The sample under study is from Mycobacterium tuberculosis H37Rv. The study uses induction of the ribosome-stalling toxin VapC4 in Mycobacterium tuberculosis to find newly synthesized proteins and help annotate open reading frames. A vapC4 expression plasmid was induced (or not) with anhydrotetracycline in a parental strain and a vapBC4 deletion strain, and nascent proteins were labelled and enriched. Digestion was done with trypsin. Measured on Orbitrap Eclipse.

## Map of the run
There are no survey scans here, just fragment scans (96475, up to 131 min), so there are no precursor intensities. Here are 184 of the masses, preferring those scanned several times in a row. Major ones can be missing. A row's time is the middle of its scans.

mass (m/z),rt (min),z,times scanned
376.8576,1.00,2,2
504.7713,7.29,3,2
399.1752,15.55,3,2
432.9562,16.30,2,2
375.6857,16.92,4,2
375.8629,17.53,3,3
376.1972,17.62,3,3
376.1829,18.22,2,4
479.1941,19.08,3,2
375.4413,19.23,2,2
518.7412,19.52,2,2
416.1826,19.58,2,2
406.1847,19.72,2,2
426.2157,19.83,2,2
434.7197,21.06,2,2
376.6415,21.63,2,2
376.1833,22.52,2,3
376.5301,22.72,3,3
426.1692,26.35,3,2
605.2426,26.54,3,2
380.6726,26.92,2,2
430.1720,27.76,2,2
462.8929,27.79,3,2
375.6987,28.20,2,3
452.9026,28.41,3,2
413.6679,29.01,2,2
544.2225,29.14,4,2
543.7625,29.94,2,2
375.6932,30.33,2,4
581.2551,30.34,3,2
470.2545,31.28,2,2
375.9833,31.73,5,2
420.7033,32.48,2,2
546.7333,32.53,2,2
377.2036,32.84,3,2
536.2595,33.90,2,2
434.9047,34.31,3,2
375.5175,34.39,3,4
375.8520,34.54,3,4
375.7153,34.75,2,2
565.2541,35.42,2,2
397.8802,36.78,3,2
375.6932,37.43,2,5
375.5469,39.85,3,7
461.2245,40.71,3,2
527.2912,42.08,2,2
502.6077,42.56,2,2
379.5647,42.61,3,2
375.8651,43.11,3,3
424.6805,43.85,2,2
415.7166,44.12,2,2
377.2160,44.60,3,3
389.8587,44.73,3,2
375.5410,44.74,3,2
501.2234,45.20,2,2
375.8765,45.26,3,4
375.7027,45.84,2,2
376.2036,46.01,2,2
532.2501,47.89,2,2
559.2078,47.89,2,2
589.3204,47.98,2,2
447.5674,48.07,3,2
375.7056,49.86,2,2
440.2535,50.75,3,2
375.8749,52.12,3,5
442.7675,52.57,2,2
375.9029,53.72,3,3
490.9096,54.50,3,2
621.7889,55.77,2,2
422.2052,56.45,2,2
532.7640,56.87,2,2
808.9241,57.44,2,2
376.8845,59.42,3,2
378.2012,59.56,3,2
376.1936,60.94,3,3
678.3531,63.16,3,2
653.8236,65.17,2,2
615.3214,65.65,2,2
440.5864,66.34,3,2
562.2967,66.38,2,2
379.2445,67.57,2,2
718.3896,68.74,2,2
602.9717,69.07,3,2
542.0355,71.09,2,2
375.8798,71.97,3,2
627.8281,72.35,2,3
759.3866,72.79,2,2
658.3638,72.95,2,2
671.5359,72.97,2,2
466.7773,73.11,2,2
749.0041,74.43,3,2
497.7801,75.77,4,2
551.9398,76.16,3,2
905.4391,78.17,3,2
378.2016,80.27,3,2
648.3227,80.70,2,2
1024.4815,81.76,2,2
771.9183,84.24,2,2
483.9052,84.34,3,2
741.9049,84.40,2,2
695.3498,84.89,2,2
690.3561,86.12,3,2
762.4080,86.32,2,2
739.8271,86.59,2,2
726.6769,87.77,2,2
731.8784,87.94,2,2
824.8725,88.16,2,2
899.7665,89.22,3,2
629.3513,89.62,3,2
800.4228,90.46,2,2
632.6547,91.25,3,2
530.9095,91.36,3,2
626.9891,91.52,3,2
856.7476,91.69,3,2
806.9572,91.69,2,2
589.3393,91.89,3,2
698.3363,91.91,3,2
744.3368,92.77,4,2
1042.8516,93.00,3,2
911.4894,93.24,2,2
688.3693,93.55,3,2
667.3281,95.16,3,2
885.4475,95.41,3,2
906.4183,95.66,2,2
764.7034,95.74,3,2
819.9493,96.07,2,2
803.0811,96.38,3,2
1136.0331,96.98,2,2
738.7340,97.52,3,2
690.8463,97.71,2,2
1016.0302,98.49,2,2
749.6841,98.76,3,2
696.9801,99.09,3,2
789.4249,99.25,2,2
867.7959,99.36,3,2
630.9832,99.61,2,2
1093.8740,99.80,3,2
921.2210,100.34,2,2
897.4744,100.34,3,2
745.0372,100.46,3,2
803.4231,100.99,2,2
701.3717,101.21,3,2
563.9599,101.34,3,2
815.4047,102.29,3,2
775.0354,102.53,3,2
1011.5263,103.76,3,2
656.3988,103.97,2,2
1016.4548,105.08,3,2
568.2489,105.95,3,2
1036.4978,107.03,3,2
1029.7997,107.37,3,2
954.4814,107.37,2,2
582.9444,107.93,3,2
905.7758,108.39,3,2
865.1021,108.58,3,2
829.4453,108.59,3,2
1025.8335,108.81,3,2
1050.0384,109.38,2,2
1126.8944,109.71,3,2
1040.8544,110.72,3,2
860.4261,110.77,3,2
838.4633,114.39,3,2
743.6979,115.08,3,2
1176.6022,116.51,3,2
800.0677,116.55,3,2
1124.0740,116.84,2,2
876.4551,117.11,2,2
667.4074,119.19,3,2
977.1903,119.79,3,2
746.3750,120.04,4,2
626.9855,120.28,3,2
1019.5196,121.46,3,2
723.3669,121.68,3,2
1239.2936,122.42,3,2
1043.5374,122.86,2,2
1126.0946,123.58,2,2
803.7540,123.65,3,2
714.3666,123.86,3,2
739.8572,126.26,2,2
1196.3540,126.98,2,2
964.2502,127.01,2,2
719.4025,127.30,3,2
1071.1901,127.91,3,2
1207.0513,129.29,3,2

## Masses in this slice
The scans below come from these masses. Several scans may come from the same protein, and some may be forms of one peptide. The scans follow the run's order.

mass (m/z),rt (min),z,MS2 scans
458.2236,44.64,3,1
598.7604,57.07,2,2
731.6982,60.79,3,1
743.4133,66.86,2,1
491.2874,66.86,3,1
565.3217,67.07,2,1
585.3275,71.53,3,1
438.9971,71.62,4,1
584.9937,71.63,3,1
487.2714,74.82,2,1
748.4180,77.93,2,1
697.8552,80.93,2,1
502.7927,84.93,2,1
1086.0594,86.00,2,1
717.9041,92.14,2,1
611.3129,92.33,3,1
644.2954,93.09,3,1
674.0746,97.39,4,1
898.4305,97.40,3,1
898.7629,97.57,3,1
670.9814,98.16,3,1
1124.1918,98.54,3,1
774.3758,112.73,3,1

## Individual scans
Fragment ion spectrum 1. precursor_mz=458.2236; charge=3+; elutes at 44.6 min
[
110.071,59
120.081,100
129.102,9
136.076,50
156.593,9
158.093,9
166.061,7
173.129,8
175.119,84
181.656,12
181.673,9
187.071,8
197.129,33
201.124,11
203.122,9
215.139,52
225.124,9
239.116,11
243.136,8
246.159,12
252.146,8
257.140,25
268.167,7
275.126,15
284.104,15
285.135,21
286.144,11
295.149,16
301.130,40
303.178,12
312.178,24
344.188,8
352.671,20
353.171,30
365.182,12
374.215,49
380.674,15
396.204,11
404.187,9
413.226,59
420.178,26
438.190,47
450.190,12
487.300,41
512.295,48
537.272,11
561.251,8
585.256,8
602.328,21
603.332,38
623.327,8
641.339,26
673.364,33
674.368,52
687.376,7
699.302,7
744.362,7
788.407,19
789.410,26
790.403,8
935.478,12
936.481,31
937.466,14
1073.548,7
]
Fragment matches:
  110.071 immonium H
  120.081 immonium F
  136.076 immonium Y
  156.593 y2(2+)
  158.093 y1-17
  173.129 VT-28 internal
  175.119 y1
  201.124 VT internal
  239.116 TH internal
  257.140 HF-28 internal
  275.126 HH internal
  285.135 HF internal
  295.149 y2-17
  301.130 b2
  312.178 y2
  396.204 y3-17
  413.226 y3
  420.178 b3-18
  438.190 b3
  512.295 y4
  561.251 HFFE internal
  585.256 b4
  623.327 y5-18
  641.339 y5
  788.407 y6
  935.478 y7
Best match: YHHFFEVTHR
Reliability: high

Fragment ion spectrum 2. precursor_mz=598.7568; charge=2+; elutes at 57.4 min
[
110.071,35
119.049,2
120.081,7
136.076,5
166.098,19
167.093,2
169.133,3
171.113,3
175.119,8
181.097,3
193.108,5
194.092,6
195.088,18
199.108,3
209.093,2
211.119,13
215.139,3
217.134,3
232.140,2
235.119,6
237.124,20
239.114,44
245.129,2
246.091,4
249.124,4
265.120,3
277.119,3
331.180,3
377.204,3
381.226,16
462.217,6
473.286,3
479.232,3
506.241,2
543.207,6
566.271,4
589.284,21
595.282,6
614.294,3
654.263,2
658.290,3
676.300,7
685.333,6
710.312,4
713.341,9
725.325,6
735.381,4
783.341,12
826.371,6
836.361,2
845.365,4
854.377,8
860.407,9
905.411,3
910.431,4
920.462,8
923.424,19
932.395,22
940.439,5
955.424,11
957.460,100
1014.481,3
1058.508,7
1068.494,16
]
Fragment matches:
  120.081 immonium F
  136.076 immonium Y
  175.119 y1
  237.124 a2
  265.120 b2
  614.294 y4
  685.333 y5
  845.365 y6
  932.395 y7
Best match: TYSC(cam)AYFER
Reliability: fairly high
Probable second peptide in the scan: MGGLTTDPVPTGGDDPHK/3 at m/z 598.95, with b3 246.091, y3 381.226, b7 676.300, y7 725.325, y8 826.371, y9 923.424

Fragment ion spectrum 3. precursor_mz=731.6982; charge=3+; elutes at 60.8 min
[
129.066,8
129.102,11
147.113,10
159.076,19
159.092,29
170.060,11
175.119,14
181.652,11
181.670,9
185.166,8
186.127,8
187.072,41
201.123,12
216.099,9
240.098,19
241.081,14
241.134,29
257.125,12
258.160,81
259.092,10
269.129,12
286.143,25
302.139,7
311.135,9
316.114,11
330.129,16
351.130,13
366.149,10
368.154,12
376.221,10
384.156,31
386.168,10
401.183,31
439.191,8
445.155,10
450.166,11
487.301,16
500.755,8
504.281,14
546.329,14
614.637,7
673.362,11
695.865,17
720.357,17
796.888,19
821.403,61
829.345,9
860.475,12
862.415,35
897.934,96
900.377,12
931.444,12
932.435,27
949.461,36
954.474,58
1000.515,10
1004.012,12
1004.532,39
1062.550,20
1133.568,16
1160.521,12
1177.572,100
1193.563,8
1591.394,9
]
Fragment matches:
  159.076 a2
  175.119 y1
  187.072 b2
  286.143 b3
  316.114 EAD internal
  487.301 y5
  500.755 y10(2+)
  673.362 y7
  695.865 y13(2+)
  796.888 y15(2+)
  862.415 y16(2+)
  897.934 y17(2+)
  954.474 y18(2+)
  1000.515 y10
  1004.012 y19(2+)
  1193.563 b11
Best match: DAVIAMSDRPHPTEADVAAAR
Reliability: high

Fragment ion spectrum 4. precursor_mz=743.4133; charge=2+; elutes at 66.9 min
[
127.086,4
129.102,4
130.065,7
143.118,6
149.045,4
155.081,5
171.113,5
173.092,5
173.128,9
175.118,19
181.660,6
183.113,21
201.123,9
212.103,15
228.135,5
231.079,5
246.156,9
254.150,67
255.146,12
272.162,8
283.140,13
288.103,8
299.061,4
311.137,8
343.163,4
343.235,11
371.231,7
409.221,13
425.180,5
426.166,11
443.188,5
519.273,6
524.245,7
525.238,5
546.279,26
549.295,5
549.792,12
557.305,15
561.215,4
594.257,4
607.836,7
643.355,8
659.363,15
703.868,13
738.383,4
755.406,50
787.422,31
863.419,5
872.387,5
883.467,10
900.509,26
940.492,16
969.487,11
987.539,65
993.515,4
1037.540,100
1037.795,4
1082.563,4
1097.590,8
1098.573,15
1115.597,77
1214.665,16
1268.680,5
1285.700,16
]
Fragment matches:
  143.118 AV-28 internal
  155.081 TA-18 internal
  171.113 AV internal
  173.092 TA internal
  173.128 a2
  175.118 y1
  183.113 b2-18
  201.123 b2
  228.135 VQ internal
  246.156 y2
  254.150 b3-18
  272.162 b3
  343.235 a4
  371.231 b4
  409.221 y3
  546.279 y4
  549.295 y9-18(2+)
  549.792 y9-17(2+)
  607.836 y10(2+)
  643.355 y11(2+)
  659.363 y5
  787.422 y6
  900.509 y7
  987.539 y8
  1097.590 y9-18
  1098.573 y9-17
  1115.597 y9
  1214.665 y10
  1268.680 y11-17
  1285.700 y11
Best match: VTAVQSLQLHYAR
Reliability: high
Probable second peptide in the scan: QAQDVSWGM(ox)TAPGGAPTPVADR/3 at m/z 743.35, with b4 443.188, y5 557.305, y7 755.406, b8 872.387, y9 883.467, y10 940.492, y11 1037.540

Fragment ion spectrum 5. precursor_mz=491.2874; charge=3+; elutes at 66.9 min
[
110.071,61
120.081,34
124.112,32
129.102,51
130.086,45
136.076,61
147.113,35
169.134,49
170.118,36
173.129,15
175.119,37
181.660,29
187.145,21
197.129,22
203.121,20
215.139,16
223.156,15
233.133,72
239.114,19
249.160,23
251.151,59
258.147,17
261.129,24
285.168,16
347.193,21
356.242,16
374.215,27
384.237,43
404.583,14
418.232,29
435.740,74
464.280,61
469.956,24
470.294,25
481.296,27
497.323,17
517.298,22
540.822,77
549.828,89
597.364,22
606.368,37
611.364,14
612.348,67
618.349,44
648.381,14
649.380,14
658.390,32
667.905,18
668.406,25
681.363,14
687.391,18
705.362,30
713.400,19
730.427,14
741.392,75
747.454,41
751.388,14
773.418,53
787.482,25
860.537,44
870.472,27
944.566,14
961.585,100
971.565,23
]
Fragment matches:
  110.071 immonium H
  120.081 immonium F
  129.102 y1-18
  130.086 y1-17
  147.113 y1
  197.129 b2-64
  233.133 a2
  261.129 b2
  374.215 b3
  404.583 y10(3+)
  469.956 prec-64(3+)
  470.294 prec-64(3+) iso1
  481.296 y8(2+)
  540.822 y9-18(2+)
  549.828 y9(2+)
  597.364 y10-18(2+)
  606.368 y10(2+)
  648.381 y5
  730.427 y6-17
  747.454 y6
  860.537 y7
  944.566 y8-17
  961.585 y8
Best match: M(ox)LLHTIVRPTFK
Reliability: high

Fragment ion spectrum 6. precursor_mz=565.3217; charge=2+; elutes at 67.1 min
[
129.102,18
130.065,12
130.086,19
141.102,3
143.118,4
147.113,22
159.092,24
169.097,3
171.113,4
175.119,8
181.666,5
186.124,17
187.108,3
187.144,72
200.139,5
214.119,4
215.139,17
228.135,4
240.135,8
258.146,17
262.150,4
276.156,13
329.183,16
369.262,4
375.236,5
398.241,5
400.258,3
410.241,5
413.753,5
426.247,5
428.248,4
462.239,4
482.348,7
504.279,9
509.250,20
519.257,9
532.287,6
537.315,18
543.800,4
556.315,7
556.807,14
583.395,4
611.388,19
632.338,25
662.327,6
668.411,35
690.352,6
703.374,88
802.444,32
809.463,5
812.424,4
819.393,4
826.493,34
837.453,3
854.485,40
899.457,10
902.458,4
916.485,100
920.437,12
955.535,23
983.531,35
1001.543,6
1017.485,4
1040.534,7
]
Fragment matches:
  129.102 y1-18
  130.086 y1-17
  147.113 y1
  159.092 immonium W
  258.146 y2-18
  276.156 y2
  369.262 b3
  462.239 y3
  482.348 b4
  519.257 y4
  556.315 prec-18(2+)
  556.807 prec-17(2+)
  583.395 a5
  611.388 b5
  668.411 b6
  826.493 a7
  854.485 b7
  955.535 y8-18
  983.531 b8
Best match: RVLLEGWEK
Reliability: high
Probable second peptide in the scan: TLNVAQELSR/2 at m/z 565.81, with y1 175.119, b2 215.139, y2 262.150, b3 329.183, y3 375.236, b4 428.248, y4 504.279, y5 632.338, y6 703.374, y7 802.444, y8 916.485

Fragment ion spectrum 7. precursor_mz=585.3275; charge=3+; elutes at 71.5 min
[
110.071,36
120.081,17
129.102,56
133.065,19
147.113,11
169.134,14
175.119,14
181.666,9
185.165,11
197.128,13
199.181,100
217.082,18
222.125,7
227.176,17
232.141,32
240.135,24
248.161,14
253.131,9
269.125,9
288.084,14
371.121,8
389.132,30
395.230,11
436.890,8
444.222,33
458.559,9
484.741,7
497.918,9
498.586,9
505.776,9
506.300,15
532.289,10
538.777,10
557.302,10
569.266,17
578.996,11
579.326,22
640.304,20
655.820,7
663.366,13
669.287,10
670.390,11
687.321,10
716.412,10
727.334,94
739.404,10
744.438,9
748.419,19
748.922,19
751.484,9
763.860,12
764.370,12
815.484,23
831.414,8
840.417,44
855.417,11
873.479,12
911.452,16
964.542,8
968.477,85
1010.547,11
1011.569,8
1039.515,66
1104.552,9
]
Fragment matches:
  110.071 immonium H
  120.081 immonium F
  129.102 y1-18
  147.113 y1
  240.135 b2-18
  248.161 y2
  395.230 y3
  505.776 y8(2+)
  532.289 y4
  578.996 prec-18(3+)
  579.326 prec-18(3+) iso1
  663.366 y11(2+)
  744.438 y6
  748.419 y13(2+)
  748.922 y13(2+) iso1
  873.479 y7
  1010.547 y8
Best match: EKGLTLTHELVHFTK isolated at M+1
Reliability: high

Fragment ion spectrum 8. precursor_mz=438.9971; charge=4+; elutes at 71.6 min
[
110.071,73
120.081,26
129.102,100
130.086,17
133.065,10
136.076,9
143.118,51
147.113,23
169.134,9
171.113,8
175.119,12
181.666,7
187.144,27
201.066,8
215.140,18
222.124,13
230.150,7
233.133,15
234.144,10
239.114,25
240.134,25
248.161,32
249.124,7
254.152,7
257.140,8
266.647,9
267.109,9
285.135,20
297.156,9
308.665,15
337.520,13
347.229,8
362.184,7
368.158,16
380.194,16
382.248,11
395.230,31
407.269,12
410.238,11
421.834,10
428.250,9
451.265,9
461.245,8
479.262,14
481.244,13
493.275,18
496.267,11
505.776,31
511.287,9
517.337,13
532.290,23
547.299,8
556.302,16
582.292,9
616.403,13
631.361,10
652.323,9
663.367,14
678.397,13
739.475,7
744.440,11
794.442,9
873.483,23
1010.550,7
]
Fragment matches:
  110.071 immonium H
  120.081 immonium F
  129.102 y1-18
  130.086 y1-17
  143.118 GL-28 internal
  147.113 y1
  171.113 GL internal
  187.144 LT-28 internal
  215.140 LT internal
  230.150 a2
  239.114 TH internal
  240.134 b2-18
  248.161 y2
  249.124 FT internal
  257.140 HF-28 internal
  266.647 y4(2+)
  267.109 HE internal
  285.135 HF internal
  297.156 b3-18
  337.520 y8(3+)
  362.184 HEL-18 internal
  368.158 THE internal
  380.194 HEL internal
  395.230 y3
  410.238 b4-18
  428.250 b4
  479.262 HELV internal
  481.244 LTHE internal
  496.267 b9-18(2+)
  505.776 y8(2+)
  511.287 b5-18
  532.290 y4
  547.299 y9-18(2+)
  556.302 y9(2+)
  631.361 y5
  663.367 y11(2+)
  744.440 y6
  873.483 y7
  1010.550 y8
Best match: EKGLTLTHELVHFTK
Reliability: high

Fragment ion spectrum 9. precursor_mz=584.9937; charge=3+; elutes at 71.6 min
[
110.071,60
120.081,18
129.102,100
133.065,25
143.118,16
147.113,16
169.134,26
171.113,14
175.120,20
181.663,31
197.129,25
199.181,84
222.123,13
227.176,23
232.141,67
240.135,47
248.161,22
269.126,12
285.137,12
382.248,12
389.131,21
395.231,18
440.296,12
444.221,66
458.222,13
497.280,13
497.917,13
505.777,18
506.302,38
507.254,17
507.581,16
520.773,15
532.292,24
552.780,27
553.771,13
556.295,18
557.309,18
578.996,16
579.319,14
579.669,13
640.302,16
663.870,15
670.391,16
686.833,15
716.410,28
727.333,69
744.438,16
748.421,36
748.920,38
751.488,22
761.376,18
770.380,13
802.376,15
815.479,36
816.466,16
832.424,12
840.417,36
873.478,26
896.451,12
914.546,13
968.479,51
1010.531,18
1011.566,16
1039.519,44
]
Same neutral mass as scan 8, at another charge and at about the same time. The peaks in common include that scan's y2, y3, y4, y6, y7, y8, y8(2+) and y9(2+).
Fragment matches:
  110.071 immonium H
  120.081 immonium F
  129.102 y1-18
  147.113 y1
  240.135 b2-18
  248.161 y2
  395.231 y3
  505.777 y8(2+)
  532.292 y4
  556.295 y9(2+)
  578.996 prec-18(3+)
  579.319 prec-17(3+)
  744.438 y6
  748.421 y13(2+)
  748.920 y13(2+) iso1
  873.478 y7
  1010.531 y8
Best match: EKGLTLTHELVHFTK
Reliability: high

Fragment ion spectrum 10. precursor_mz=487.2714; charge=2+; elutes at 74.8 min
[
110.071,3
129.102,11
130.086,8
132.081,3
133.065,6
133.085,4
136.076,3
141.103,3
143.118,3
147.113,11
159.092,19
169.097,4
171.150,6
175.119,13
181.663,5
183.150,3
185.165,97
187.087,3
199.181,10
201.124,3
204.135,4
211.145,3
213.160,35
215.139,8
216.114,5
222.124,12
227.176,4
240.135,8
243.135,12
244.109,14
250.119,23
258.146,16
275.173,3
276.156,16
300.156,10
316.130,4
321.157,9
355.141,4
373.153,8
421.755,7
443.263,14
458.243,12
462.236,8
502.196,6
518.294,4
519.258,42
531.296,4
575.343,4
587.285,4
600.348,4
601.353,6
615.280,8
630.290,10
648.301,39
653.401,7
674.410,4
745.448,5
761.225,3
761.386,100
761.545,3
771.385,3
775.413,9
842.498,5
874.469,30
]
Relative to scan 6, the neutral mass is about 156.10 Da lighter. Shared peaks include scan 6's y1, y2, y3 and y4. Shifted by that mass: that scan's b3 to 213.160 (b2 here).
Fragment matches:
  129.102 y1-18
  130.086 y1-17
  147.113 y1
  159.092 immonium W
  185.165 a2
  199.181 LL-28 internal
  213.160 b2
  215.139 LE-28 internal
  216.114 GW-28 internal
  227.176 LL internal
  243.135 LE internal
  244.109 GW internal
  258.146 y2-18
  276.156 y2
  300.156 LEG internal
  316.130 WE internal
  355.141 EGW-18 internal
  373.153 EGW internal
  462.236 y3
  502.196 EGWE internal
  519.258 y4
  630.290 y5-18
  648.301 y5
  761.386 y6
  874.469 y7
Best match: VLLEGWEK
Reliability: high

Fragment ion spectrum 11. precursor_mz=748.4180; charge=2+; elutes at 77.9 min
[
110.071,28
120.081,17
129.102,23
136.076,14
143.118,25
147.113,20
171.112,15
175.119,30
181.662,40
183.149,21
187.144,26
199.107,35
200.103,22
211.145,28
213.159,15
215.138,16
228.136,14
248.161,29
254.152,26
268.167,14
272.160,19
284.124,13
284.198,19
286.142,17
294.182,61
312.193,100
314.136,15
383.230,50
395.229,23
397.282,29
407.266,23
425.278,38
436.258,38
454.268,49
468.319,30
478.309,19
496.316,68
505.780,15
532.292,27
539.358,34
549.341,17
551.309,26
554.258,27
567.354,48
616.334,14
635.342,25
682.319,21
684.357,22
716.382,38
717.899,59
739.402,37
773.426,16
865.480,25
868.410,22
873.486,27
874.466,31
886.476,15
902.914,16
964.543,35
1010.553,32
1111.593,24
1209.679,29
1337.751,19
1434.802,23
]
Relative to scan 9, this peptide measures about 257.14 Da lighter. Shared peaks include scan 9's y1, y2, y3, y4, y7, y8 and y8(2+).
Fragment matches:
  110.071 immonium H
  120.081 immonium F
  129.102 y1-18
  143.118 a2
  147.113 y1
  171.112 b2
  248.161 y2
  254.152 b3-18
  272.160 b3
  395.229 y3
  505.780 y8(2+)
  532.292 y4
  551.309 b10(2+)
  739.402 prec-18(2+)
  865.480 b8
  873.486 y7
  964.543 b9
  1010.553 y8
  1111.593 y9
Best match: GLTLTHELVHFTK
Reliability: high

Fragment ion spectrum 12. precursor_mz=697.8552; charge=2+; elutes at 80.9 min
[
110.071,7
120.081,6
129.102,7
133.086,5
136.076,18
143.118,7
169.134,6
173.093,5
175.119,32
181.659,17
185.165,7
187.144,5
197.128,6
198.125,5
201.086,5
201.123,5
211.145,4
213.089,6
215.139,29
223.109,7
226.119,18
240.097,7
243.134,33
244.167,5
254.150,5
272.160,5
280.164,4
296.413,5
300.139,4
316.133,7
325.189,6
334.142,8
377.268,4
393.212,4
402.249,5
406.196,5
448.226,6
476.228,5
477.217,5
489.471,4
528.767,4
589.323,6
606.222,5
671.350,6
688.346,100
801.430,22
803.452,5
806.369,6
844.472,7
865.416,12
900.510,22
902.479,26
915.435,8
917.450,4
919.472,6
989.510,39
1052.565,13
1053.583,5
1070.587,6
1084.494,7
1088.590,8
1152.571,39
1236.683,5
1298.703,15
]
Fragment matches:
  136.076 immonium Y
  175.119 y1
  211.145 LP internal
  215.139 a2
  243.134 b2
  300.139 PMA internal
  406.196 b3
  688.346 y6
  801.430 y7
  902.479 y8
  917.450 b8-18
  989.510 y9
  1152.571 y10
Best match: LEYSTLPMAVDR
Reliability: high

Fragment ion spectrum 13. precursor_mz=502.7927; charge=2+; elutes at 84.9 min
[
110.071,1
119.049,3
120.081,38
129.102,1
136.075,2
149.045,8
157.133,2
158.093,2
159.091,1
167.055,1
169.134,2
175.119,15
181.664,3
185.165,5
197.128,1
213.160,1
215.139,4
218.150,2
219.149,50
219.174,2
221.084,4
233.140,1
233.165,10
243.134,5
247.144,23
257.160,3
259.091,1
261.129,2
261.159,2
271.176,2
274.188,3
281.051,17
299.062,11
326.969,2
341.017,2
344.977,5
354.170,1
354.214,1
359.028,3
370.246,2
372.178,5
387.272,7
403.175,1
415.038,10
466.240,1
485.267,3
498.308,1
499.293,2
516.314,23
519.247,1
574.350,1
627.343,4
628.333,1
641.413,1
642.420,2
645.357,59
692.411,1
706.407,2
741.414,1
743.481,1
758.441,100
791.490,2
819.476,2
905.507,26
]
Fragment matches:
  120.081 immonium F
  158.093 y1-17
  175.119 y1
  185.165 IV-28 internal
  213.160 IV internal
  215.139 IE-28 internal
  219.149 a2
  233.165 FI-28 internal
  243.134 IE internal
  247.144 b2
  257.160 y2-17
  259.091 EE internal
  261.159 FI internal
  274.188 y2
  370.246 y3-17
  372.178 IEE internal
  387.272 y3
  498.308 y4-18
  516.314 y4
  519.247 FIEE internal
  627.343 y5-18
  628.333 y5-17
  645.357 y5
  741.414 y6-17
  758.441 y6
  905.507 y7
Best match: VFIEEIVR
Reliability: high

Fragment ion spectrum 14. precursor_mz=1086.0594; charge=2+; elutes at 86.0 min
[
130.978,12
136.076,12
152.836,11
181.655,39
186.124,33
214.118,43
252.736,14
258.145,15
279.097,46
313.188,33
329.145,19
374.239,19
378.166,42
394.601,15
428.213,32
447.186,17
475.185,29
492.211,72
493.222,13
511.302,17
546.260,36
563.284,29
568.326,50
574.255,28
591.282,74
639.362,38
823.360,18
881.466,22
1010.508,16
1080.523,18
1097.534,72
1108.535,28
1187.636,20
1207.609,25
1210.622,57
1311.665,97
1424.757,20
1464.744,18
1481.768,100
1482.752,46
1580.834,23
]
Fragment matches:
  136.076 immonium Y
  186.124 VN-28 internal
  214.118 VN internal
  258.145 y2-17
  279.097 b2
  313.188 VNV internal
  329.145 DVN internal
  374.239 y3
  378.166 b3
  428.213 DVNV internal
  475.185 b4-17
  492.211 b4
  511.302 y4
  563.284 a5
  568.326 y5
  574.255 b5-17
  591.282 b5
  639.362 y6
  881.466 y8
  1010.508 y9
  1080.523 y10-17
  1097.534 y10
  1210.622 y11
  1311.665 y12
  1424.757 y13
  1464.744 y14-17
  1481.768 y14
  1580.834 y15
Best match: YDVNVVGLTLSENQAGHVQK
Reliability: high

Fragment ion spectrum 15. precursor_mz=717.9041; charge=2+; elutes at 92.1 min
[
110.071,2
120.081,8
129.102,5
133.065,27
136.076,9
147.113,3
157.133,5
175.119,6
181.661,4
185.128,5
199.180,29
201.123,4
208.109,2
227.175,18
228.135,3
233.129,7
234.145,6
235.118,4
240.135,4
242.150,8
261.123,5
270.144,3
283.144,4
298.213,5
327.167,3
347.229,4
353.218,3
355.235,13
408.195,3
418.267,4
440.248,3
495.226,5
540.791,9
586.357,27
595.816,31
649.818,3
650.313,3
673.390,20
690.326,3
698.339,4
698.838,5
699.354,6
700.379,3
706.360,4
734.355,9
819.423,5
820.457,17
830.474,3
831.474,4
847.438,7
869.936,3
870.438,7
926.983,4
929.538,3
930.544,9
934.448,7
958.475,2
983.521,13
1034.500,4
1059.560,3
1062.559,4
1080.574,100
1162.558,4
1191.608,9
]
Fragment matches:
  120.081 immonium F
  129.102 y1-18
  136.076 immonium Y
  147.113 y1
  157.133 AL-28 internal
  185.128 AL internal
  199.180 a2
  201.123 LS internal
  227.175 b2
  233.129 PY-28 internal
  234.145 y2
  240.135 PAA internal
  242.150 LQ internal
  261.123 PY internal
  327.167 SPAA internal
  347.229 y3
  353.218 PAAL internal
  355.235 b3
  408.195 PYF internal
  418.267 y4
  440.248 PAALS internal
  495.226 PYFS internal
  540.791 y10(2+)
  586.357 y6
  595.816 y11-18(2+)
  673.390 y7
  820.457 y8
  983.521 y9
  1062.559 y10-18
  1080.574 y10
  1191.608 y11-17
Best match: ILQPYFSPAALSK
Reliability: high

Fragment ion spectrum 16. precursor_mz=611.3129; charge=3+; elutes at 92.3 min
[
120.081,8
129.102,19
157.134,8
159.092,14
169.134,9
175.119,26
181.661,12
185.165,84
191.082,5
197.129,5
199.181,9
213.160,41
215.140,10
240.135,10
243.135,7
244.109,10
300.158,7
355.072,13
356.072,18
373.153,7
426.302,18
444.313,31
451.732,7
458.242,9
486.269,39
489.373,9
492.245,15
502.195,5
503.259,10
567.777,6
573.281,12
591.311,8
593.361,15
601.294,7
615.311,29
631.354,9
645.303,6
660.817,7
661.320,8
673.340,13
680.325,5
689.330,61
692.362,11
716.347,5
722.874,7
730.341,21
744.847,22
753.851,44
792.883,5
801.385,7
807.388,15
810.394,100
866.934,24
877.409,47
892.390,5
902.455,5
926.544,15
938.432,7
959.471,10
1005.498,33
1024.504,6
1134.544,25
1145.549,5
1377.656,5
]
Compared with scan 10, this peptide measures about 858.39 Da heavier. The peaks in common include scan 10's b2. Moved by the same mass: that scan's y1 to 1005.498 (y8 here), y2 to 1134.544 (y9 here), y4 to 1377.656 (y11 here).
Fragment matches:
  120.081 immonium F
  159.092 immonium W
  169.134 PV-28 internal
  175.119 y1
  185.165 a2
  197.129 PV internal
  213.160 b2
  215.140 LE-28 internal
  243.135 LE internal
  244.109 GW internal
  300.158 LEG internal
  373.153 EGW internal
  486.269 y4
  502.195 EGWE internal
  503.259 y8(2+)
  567.777 y9(2+)
  615.311 y5
  660.817 y10(2+)
  661.320 y10(2+) iso1
  680.325 y11-18(2+)
  689.330 y11(2+)
  730.341 y6
  744.847 y12-18(2+)
  753.851 y12(2+)
  801.385 y13-18(2+)
  810.394 y13(2+)
  866.934 y14(2+)
  877.409 y7
  1005.498 y8
  1134.544 y9
  1377.656 y11
Best match: VLLEGWEKFDEPVDR
Reliability: high
Probable second peptide in the scan: LKVPLVSSAMDTVTESR/3 at m/z 611.66, with y4 492.245, y5 591.311, y6 692.362, y7 807.388, y8 938.432

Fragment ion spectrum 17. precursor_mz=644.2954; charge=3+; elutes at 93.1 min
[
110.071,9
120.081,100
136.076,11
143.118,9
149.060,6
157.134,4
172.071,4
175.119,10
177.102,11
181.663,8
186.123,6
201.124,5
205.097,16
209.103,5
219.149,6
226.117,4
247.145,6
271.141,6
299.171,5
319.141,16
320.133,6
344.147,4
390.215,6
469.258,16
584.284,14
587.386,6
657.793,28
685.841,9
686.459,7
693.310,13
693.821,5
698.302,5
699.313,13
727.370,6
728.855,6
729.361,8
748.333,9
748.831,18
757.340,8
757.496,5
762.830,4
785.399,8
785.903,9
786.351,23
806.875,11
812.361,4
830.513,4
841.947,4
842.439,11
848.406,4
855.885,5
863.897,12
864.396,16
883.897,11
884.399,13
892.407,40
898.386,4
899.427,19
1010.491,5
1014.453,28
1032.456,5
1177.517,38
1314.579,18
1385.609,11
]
Fragment matches:
  110.071 immonium H
  120.081 immonium F
  136.076 immonium Y
  172.071 GN internal
  175.119 y1
  177.102 a2
  201.124 LS internal
  205.097 b2
  209.103 AH internal
  271.141 GNV internal
  299.171 VQA internal
  319.141 b3
  469.258 y3
  584.284 y4
  657.793 y10(2+)
  693.310 y11(2+)
  699.313 y5
  748.333 y12-18(2+)
  748.831 y12-17(2+)
  757.340 y12(2+)
  786.351 y6
  806.875 y13(2+)
  863.897 y14(2+)
  864.396 y14(2+) iso1
  883.897 y15-17(2+)
  884.399 y15-17(2+) iso1
  892.407 y15(2+)
  899.427 y7
  1014.453 y8
  1032.456 b9
  1177.517 y9
  1314.579 y10
  1385.609 y11
Best match: FGNVQAHYDLSDDFFR
Reliability: high

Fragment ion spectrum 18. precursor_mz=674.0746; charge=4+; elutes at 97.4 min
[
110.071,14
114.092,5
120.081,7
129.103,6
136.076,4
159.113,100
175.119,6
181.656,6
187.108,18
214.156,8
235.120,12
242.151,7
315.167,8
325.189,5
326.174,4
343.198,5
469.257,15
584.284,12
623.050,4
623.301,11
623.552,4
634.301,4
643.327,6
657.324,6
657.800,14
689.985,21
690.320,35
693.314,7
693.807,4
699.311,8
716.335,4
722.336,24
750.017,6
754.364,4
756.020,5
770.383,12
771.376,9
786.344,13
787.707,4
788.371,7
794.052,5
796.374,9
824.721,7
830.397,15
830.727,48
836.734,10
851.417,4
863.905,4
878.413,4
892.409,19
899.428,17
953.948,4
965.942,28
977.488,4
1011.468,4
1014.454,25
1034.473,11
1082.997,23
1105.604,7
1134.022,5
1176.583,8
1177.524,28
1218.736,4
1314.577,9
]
Relative to scan 17, the neutral mass is about 762.40 Da heavier. The peaks in common include scan 17's y6, y7, y8, y9, y10, y11(2+), y14(2+) and y15(2+).
Fragment matches:
  110.071 immonium H
  120.081 immonium F
  136.076 immonium Y
  159.113 a2
  175.119 y1
  187.108 b2
  214.156 QL-28 internal
  235.120 PH internal
  242.151 QL internal
  315.167 b3
  325.189 QLT-18 internal
  343.198 QLT internal
  469.257 y3
  584.284 y4
  689.985 y17(3+)
  690.320 y17(3+) iso1
  693.314 y11(2+)
  699.311 y5
  722.336 y18(3+)
  756.020 y19(3+)
  786.344 y6
  863.905 y14(2+)
  892.409 y15(2+)
  899.428 y7
  965.942 y16(2+)
  1014.454 y8
  1034.473 y17(2+)
  1082.997 y18(2+)
  1177.524 y9
  1314.577 y10
Best match: SVQLTPHFGNVQAHYDLSDDFFR
Reliability: high

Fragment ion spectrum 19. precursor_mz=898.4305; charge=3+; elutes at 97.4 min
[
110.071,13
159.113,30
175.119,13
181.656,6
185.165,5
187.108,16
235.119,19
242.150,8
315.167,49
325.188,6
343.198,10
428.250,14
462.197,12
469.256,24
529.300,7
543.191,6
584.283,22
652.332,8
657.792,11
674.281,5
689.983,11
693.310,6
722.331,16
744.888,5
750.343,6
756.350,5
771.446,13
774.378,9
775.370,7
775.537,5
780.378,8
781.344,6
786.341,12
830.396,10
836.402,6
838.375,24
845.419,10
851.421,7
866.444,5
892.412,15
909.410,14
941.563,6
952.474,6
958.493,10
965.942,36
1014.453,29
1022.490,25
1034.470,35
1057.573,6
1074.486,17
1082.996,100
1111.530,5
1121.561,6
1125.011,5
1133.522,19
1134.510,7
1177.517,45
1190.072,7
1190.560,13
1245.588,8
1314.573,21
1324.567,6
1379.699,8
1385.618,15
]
The same neutral mass as scan 18, in a different charge state and at about the same time. Shared peaks include that scan's y8, y9, y10, y11(2+), y15(2+), y16(2+), y17(2+) and y18(2+).
Fragment matches:
  110.071 immonium H
  159.113 a2
  175.119 y1
  187.108 b2
  235.119 PH internal
  242.150 QL internal
  315.167 b3
  325.188 QLT-18 internal
  343.198 QLT internal
  428.250 b4
  469.256 y3
  529.300 b5
  584.283 y4
  657.792 y10(2+)
  693.310 y11(2+)
  786.341 y6
  836.402 y21(3+)
  892.412 y15(2+)
  965.942 y16(2+)
  1014.453 y8
  1034.470 y17(2+)
  1074.486 y18-17(2+)
  1082.996 y18(2+)
  1125.011 y19-17(2+)
  1133.522 y19(2+)
  1177.517 y9
  1190.072 y20(2+)
  1245.588 y21-17(2+)
  1314.573 y10
  1379.699 b13
  1385.618 y11
Best match: SVQLTPHFGNVQAHYDLSDDFFR
Reliability: high

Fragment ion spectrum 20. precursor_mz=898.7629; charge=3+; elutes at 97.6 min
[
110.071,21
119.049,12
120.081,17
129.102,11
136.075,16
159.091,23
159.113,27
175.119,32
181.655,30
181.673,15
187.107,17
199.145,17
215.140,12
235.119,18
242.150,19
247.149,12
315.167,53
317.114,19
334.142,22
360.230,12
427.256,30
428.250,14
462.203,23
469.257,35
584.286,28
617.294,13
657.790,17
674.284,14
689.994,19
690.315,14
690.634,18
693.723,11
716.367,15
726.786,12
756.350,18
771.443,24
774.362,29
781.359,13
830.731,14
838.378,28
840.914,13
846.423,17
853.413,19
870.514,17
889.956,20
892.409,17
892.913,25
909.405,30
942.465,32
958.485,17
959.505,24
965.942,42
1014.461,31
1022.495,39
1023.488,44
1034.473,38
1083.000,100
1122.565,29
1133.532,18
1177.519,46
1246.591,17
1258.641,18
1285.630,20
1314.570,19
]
Fragment matches:
  110.071 immonium H
  120.081 immonium F
  136.075 immonium Y
  159.113 a2
  175.119 y1
  187.107 b2
  315.167 b3
  428.250 b4
  469.257 y3
  584.286 y4
  657.790 y10(2+)
  892.409 y15(2+)
  892.913 y15(2+) iso1
  965.942 y16(2+)
  1014.461 y8
  1034.473 y17(2+)
  1083.000 y18(2+)
  1133.532 y19(2+)
  1177.519 y9
  1314.570 y10
Best match: SVQLTPHFGNVQAHYDLSDDFFR isolated at M+1
Reliability: high

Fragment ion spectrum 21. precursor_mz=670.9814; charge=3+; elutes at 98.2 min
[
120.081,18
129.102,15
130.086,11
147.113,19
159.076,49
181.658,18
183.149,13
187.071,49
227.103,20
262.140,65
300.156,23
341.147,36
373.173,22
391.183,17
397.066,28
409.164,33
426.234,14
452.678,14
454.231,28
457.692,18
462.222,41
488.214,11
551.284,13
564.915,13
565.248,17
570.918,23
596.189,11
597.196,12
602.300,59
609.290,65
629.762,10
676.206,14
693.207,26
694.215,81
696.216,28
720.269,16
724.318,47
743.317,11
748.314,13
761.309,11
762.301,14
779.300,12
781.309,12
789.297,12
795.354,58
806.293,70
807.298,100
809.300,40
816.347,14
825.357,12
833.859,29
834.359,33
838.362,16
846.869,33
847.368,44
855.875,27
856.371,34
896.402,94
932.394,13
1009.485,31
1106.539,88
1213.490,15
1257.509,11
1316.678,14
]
Fragment matches:
  120.081 immonium F
  457.692 y7-18(2+)
  932.394 y7
Best match: LFLDPTQTYSC(cam)AYFER
Reliability: low

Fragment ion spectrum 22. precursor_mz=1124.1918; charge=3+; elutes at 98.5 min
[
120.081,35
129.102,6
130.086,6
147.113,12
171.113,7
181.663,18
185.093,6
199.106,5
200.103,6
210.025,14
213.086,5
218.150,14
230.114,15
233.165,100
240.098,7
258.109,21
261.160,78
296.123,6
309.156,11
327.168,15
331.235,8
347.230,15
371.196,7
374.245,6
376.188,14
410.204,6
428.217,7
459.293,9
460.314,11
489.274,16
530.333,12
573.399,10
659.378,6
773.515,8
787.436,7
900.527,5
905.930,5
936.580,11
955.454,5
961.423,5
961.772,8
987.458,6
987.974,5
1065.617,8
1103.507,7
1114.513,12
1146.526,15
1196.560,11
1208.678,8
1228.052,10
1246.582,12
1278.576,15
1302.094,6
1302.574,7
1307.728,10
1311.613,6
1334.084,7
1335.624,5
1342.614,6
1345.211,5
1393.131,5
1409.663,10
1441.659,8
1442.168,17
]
Fragment matches:
  120.081 immonium F
  129.102 y1-18
  130.086 y1-17
  147.113 y1
  171.113 PT-28 internal
  185.093 DP-28 internal
  199.106 PT internal
  200.103 AQ internal
  213.086 DP internal
  218.150 y2
  230.114 TQ internal
  233.165 a2
  240.098 QE-18 internal
  258.109 QE internal
  261.160 b2
  309.156 PTQ-18 internal
  327.168 PTQ internal
  331.235 y3
  371.196 LQE internal
  374.245 b3
  376.188 FLD internal
  428.217 PTQT internal
  459.293 y4
  489.274 b4
  530.333 y5
  659.378 y6
  787.436 y7
  900.527 y8
  905.930 y15(2+)
  987.458 y16(2+)
  987.974 b16-18(2+)
  1146.526 y19(2+)
  1228.052 y20(2+)
  1246.582 y11-17
  1278.576 y21(2+)
  1334.084 y22-17(2+)
  1342.614 y22(2+)
  1393.131 y23(2+)
  1409.663 y24-64(2+)
  1441.659 y24(2+)
  1442.168 y24(2+) iso1
Best match: LFLDPTQTYSC(cam)AYFERDDM(ox)TLQEAQIAK
Reliability: high

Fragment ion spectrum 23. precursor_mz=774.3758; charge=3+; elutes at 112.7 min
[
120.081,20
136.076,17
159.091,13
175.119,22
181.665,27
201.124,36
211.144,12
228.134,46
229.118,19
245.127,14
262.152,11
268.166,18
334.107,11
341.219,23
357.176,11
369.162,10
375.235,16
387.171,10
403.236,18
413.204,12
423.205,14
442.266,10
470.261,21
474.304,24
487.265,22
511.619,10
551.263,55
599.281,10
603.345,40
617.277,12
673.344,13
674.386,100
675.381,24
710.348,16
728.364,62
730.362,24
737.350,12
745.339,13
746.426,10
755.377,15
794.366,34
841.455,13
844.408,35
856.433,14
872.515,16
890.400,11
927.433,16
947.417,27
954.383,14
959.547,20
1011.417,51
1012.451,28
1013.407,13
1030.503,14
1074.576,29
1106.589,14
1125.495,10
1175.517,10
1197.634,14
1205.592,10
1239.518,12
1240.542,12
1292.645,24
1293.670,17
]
Fragment matches:
  159.091 immonium W
  175.119 y1
  228.134 b2
  341.219 b3
  357.176 NLE internal
  387.171 PGMT internal
  423.205 y3
  442.266 a4
  470.261 b4
  487.265 y5-64
  551.263 y5
  673.344 y6-64
  730.362 y7-64
  737.350 y6
  755.377 b7
  794.366 y7
  856.433 b8
  890.400 y8-64
  947.417 y9-64
  954.383 y8
  1011.417 y9
  1197.634 b11
  1239.518 y11
  1293.670 b12-17
Best match: LNLEPGMTLLDIGC(cam)GWGATM(ox)R
Reliability: medium
Alternative assignments: LNLEPGMTLLDIGC(cam)GWGSTMR (very low)
More than one peptide fits the precursor and some of the fragments.

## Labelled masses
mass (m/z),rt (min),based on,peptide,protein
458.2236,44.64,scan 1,YHHFFEVTHR,pcaA
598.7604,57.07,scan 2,TYSC(cam)AYFER,pcaA (or a close relative)
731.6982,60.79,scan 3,DAVIAMSDRPHPTEADVAAAR,cyp143
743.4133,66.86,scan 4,VTAVQSLQLHYAR,pcaA
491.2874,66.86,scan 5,M(ox)LLHTIVRPTFK,pcaA
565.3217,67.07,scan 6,RVLLEGWEK,pcaA
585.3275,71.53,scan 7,EKGLTLTHELVHFTK isolated at M+1,pcaA
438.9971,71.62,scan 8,EKGLTLTHELVHFTK,pcaA
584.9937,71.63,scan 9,EKGLTLTHELVHFTK,pcaA
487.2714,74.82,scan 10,VLLEGWEK,pcaA
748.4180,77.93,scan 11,GLTLTHELVHFTK,pcaA
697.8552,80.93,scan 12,LEYSTLPMAVDR,cyp143
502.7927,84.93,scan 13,VFIEEIVR,cyp143
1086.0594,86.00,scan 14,YDVNVVGLTLSENQAGHVQK,pcaA
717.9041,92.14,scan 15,ILQPYFSPAALSK,cyp143
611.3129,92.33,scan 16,VLLEGWEKFDEPVDR,pcaA
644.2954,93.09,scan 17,FGNVQAHYDLSDDFFR,pcaA
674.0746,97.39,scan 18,SVQLTPHFGNVQAHYDLSDDFFR,pcaA
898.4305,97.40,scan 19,SVQLTPHFGNVQAHYDLSDDFFR,pcaA
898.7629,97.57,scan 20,SVQLTPHFGNVQAHYDLSDDFFR isolated at M+1,pcaA
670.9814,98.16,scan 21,LFLDPTQTYSC(cam)AYFER (uncertain),"pcaA (or a close relative), if the peptide is right"
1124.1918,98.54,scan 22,LFLDPTQTYSC(cam)AYFERDDM(ox)TLQEAQIAK,pcaA (or a close relative)
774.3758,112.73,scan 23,LNLEPGMTLLDIGC(cam)GWGATM(ox)R (uncertain),"pcaA, if the peptide is right"

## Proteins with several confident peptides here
- Scans 1, 2, 4, 5, 6, 7, 8, 9, 10, 11, 14, 16, 17, 18, 19, 20 and 22: 13 peptides of Cyclopropane mycolic acid synthase 3 (pcaA, P9WPB3). These scans cover residues 2-52, 86-105, 117-132, 147-156, 164-175, 179-193 and 222-234 of its 287 residues. 2 of the peptides could also come from a close relative. Scans 21 and 23 may belong here too.
- Scans 3, 12, 13 and 15: 4 peptides of Cytochrome P450 143 (cyp143, P9WPL3). These scans cover residues 17-28, 97-109, 165-185 and 267-274 of its 393 residues.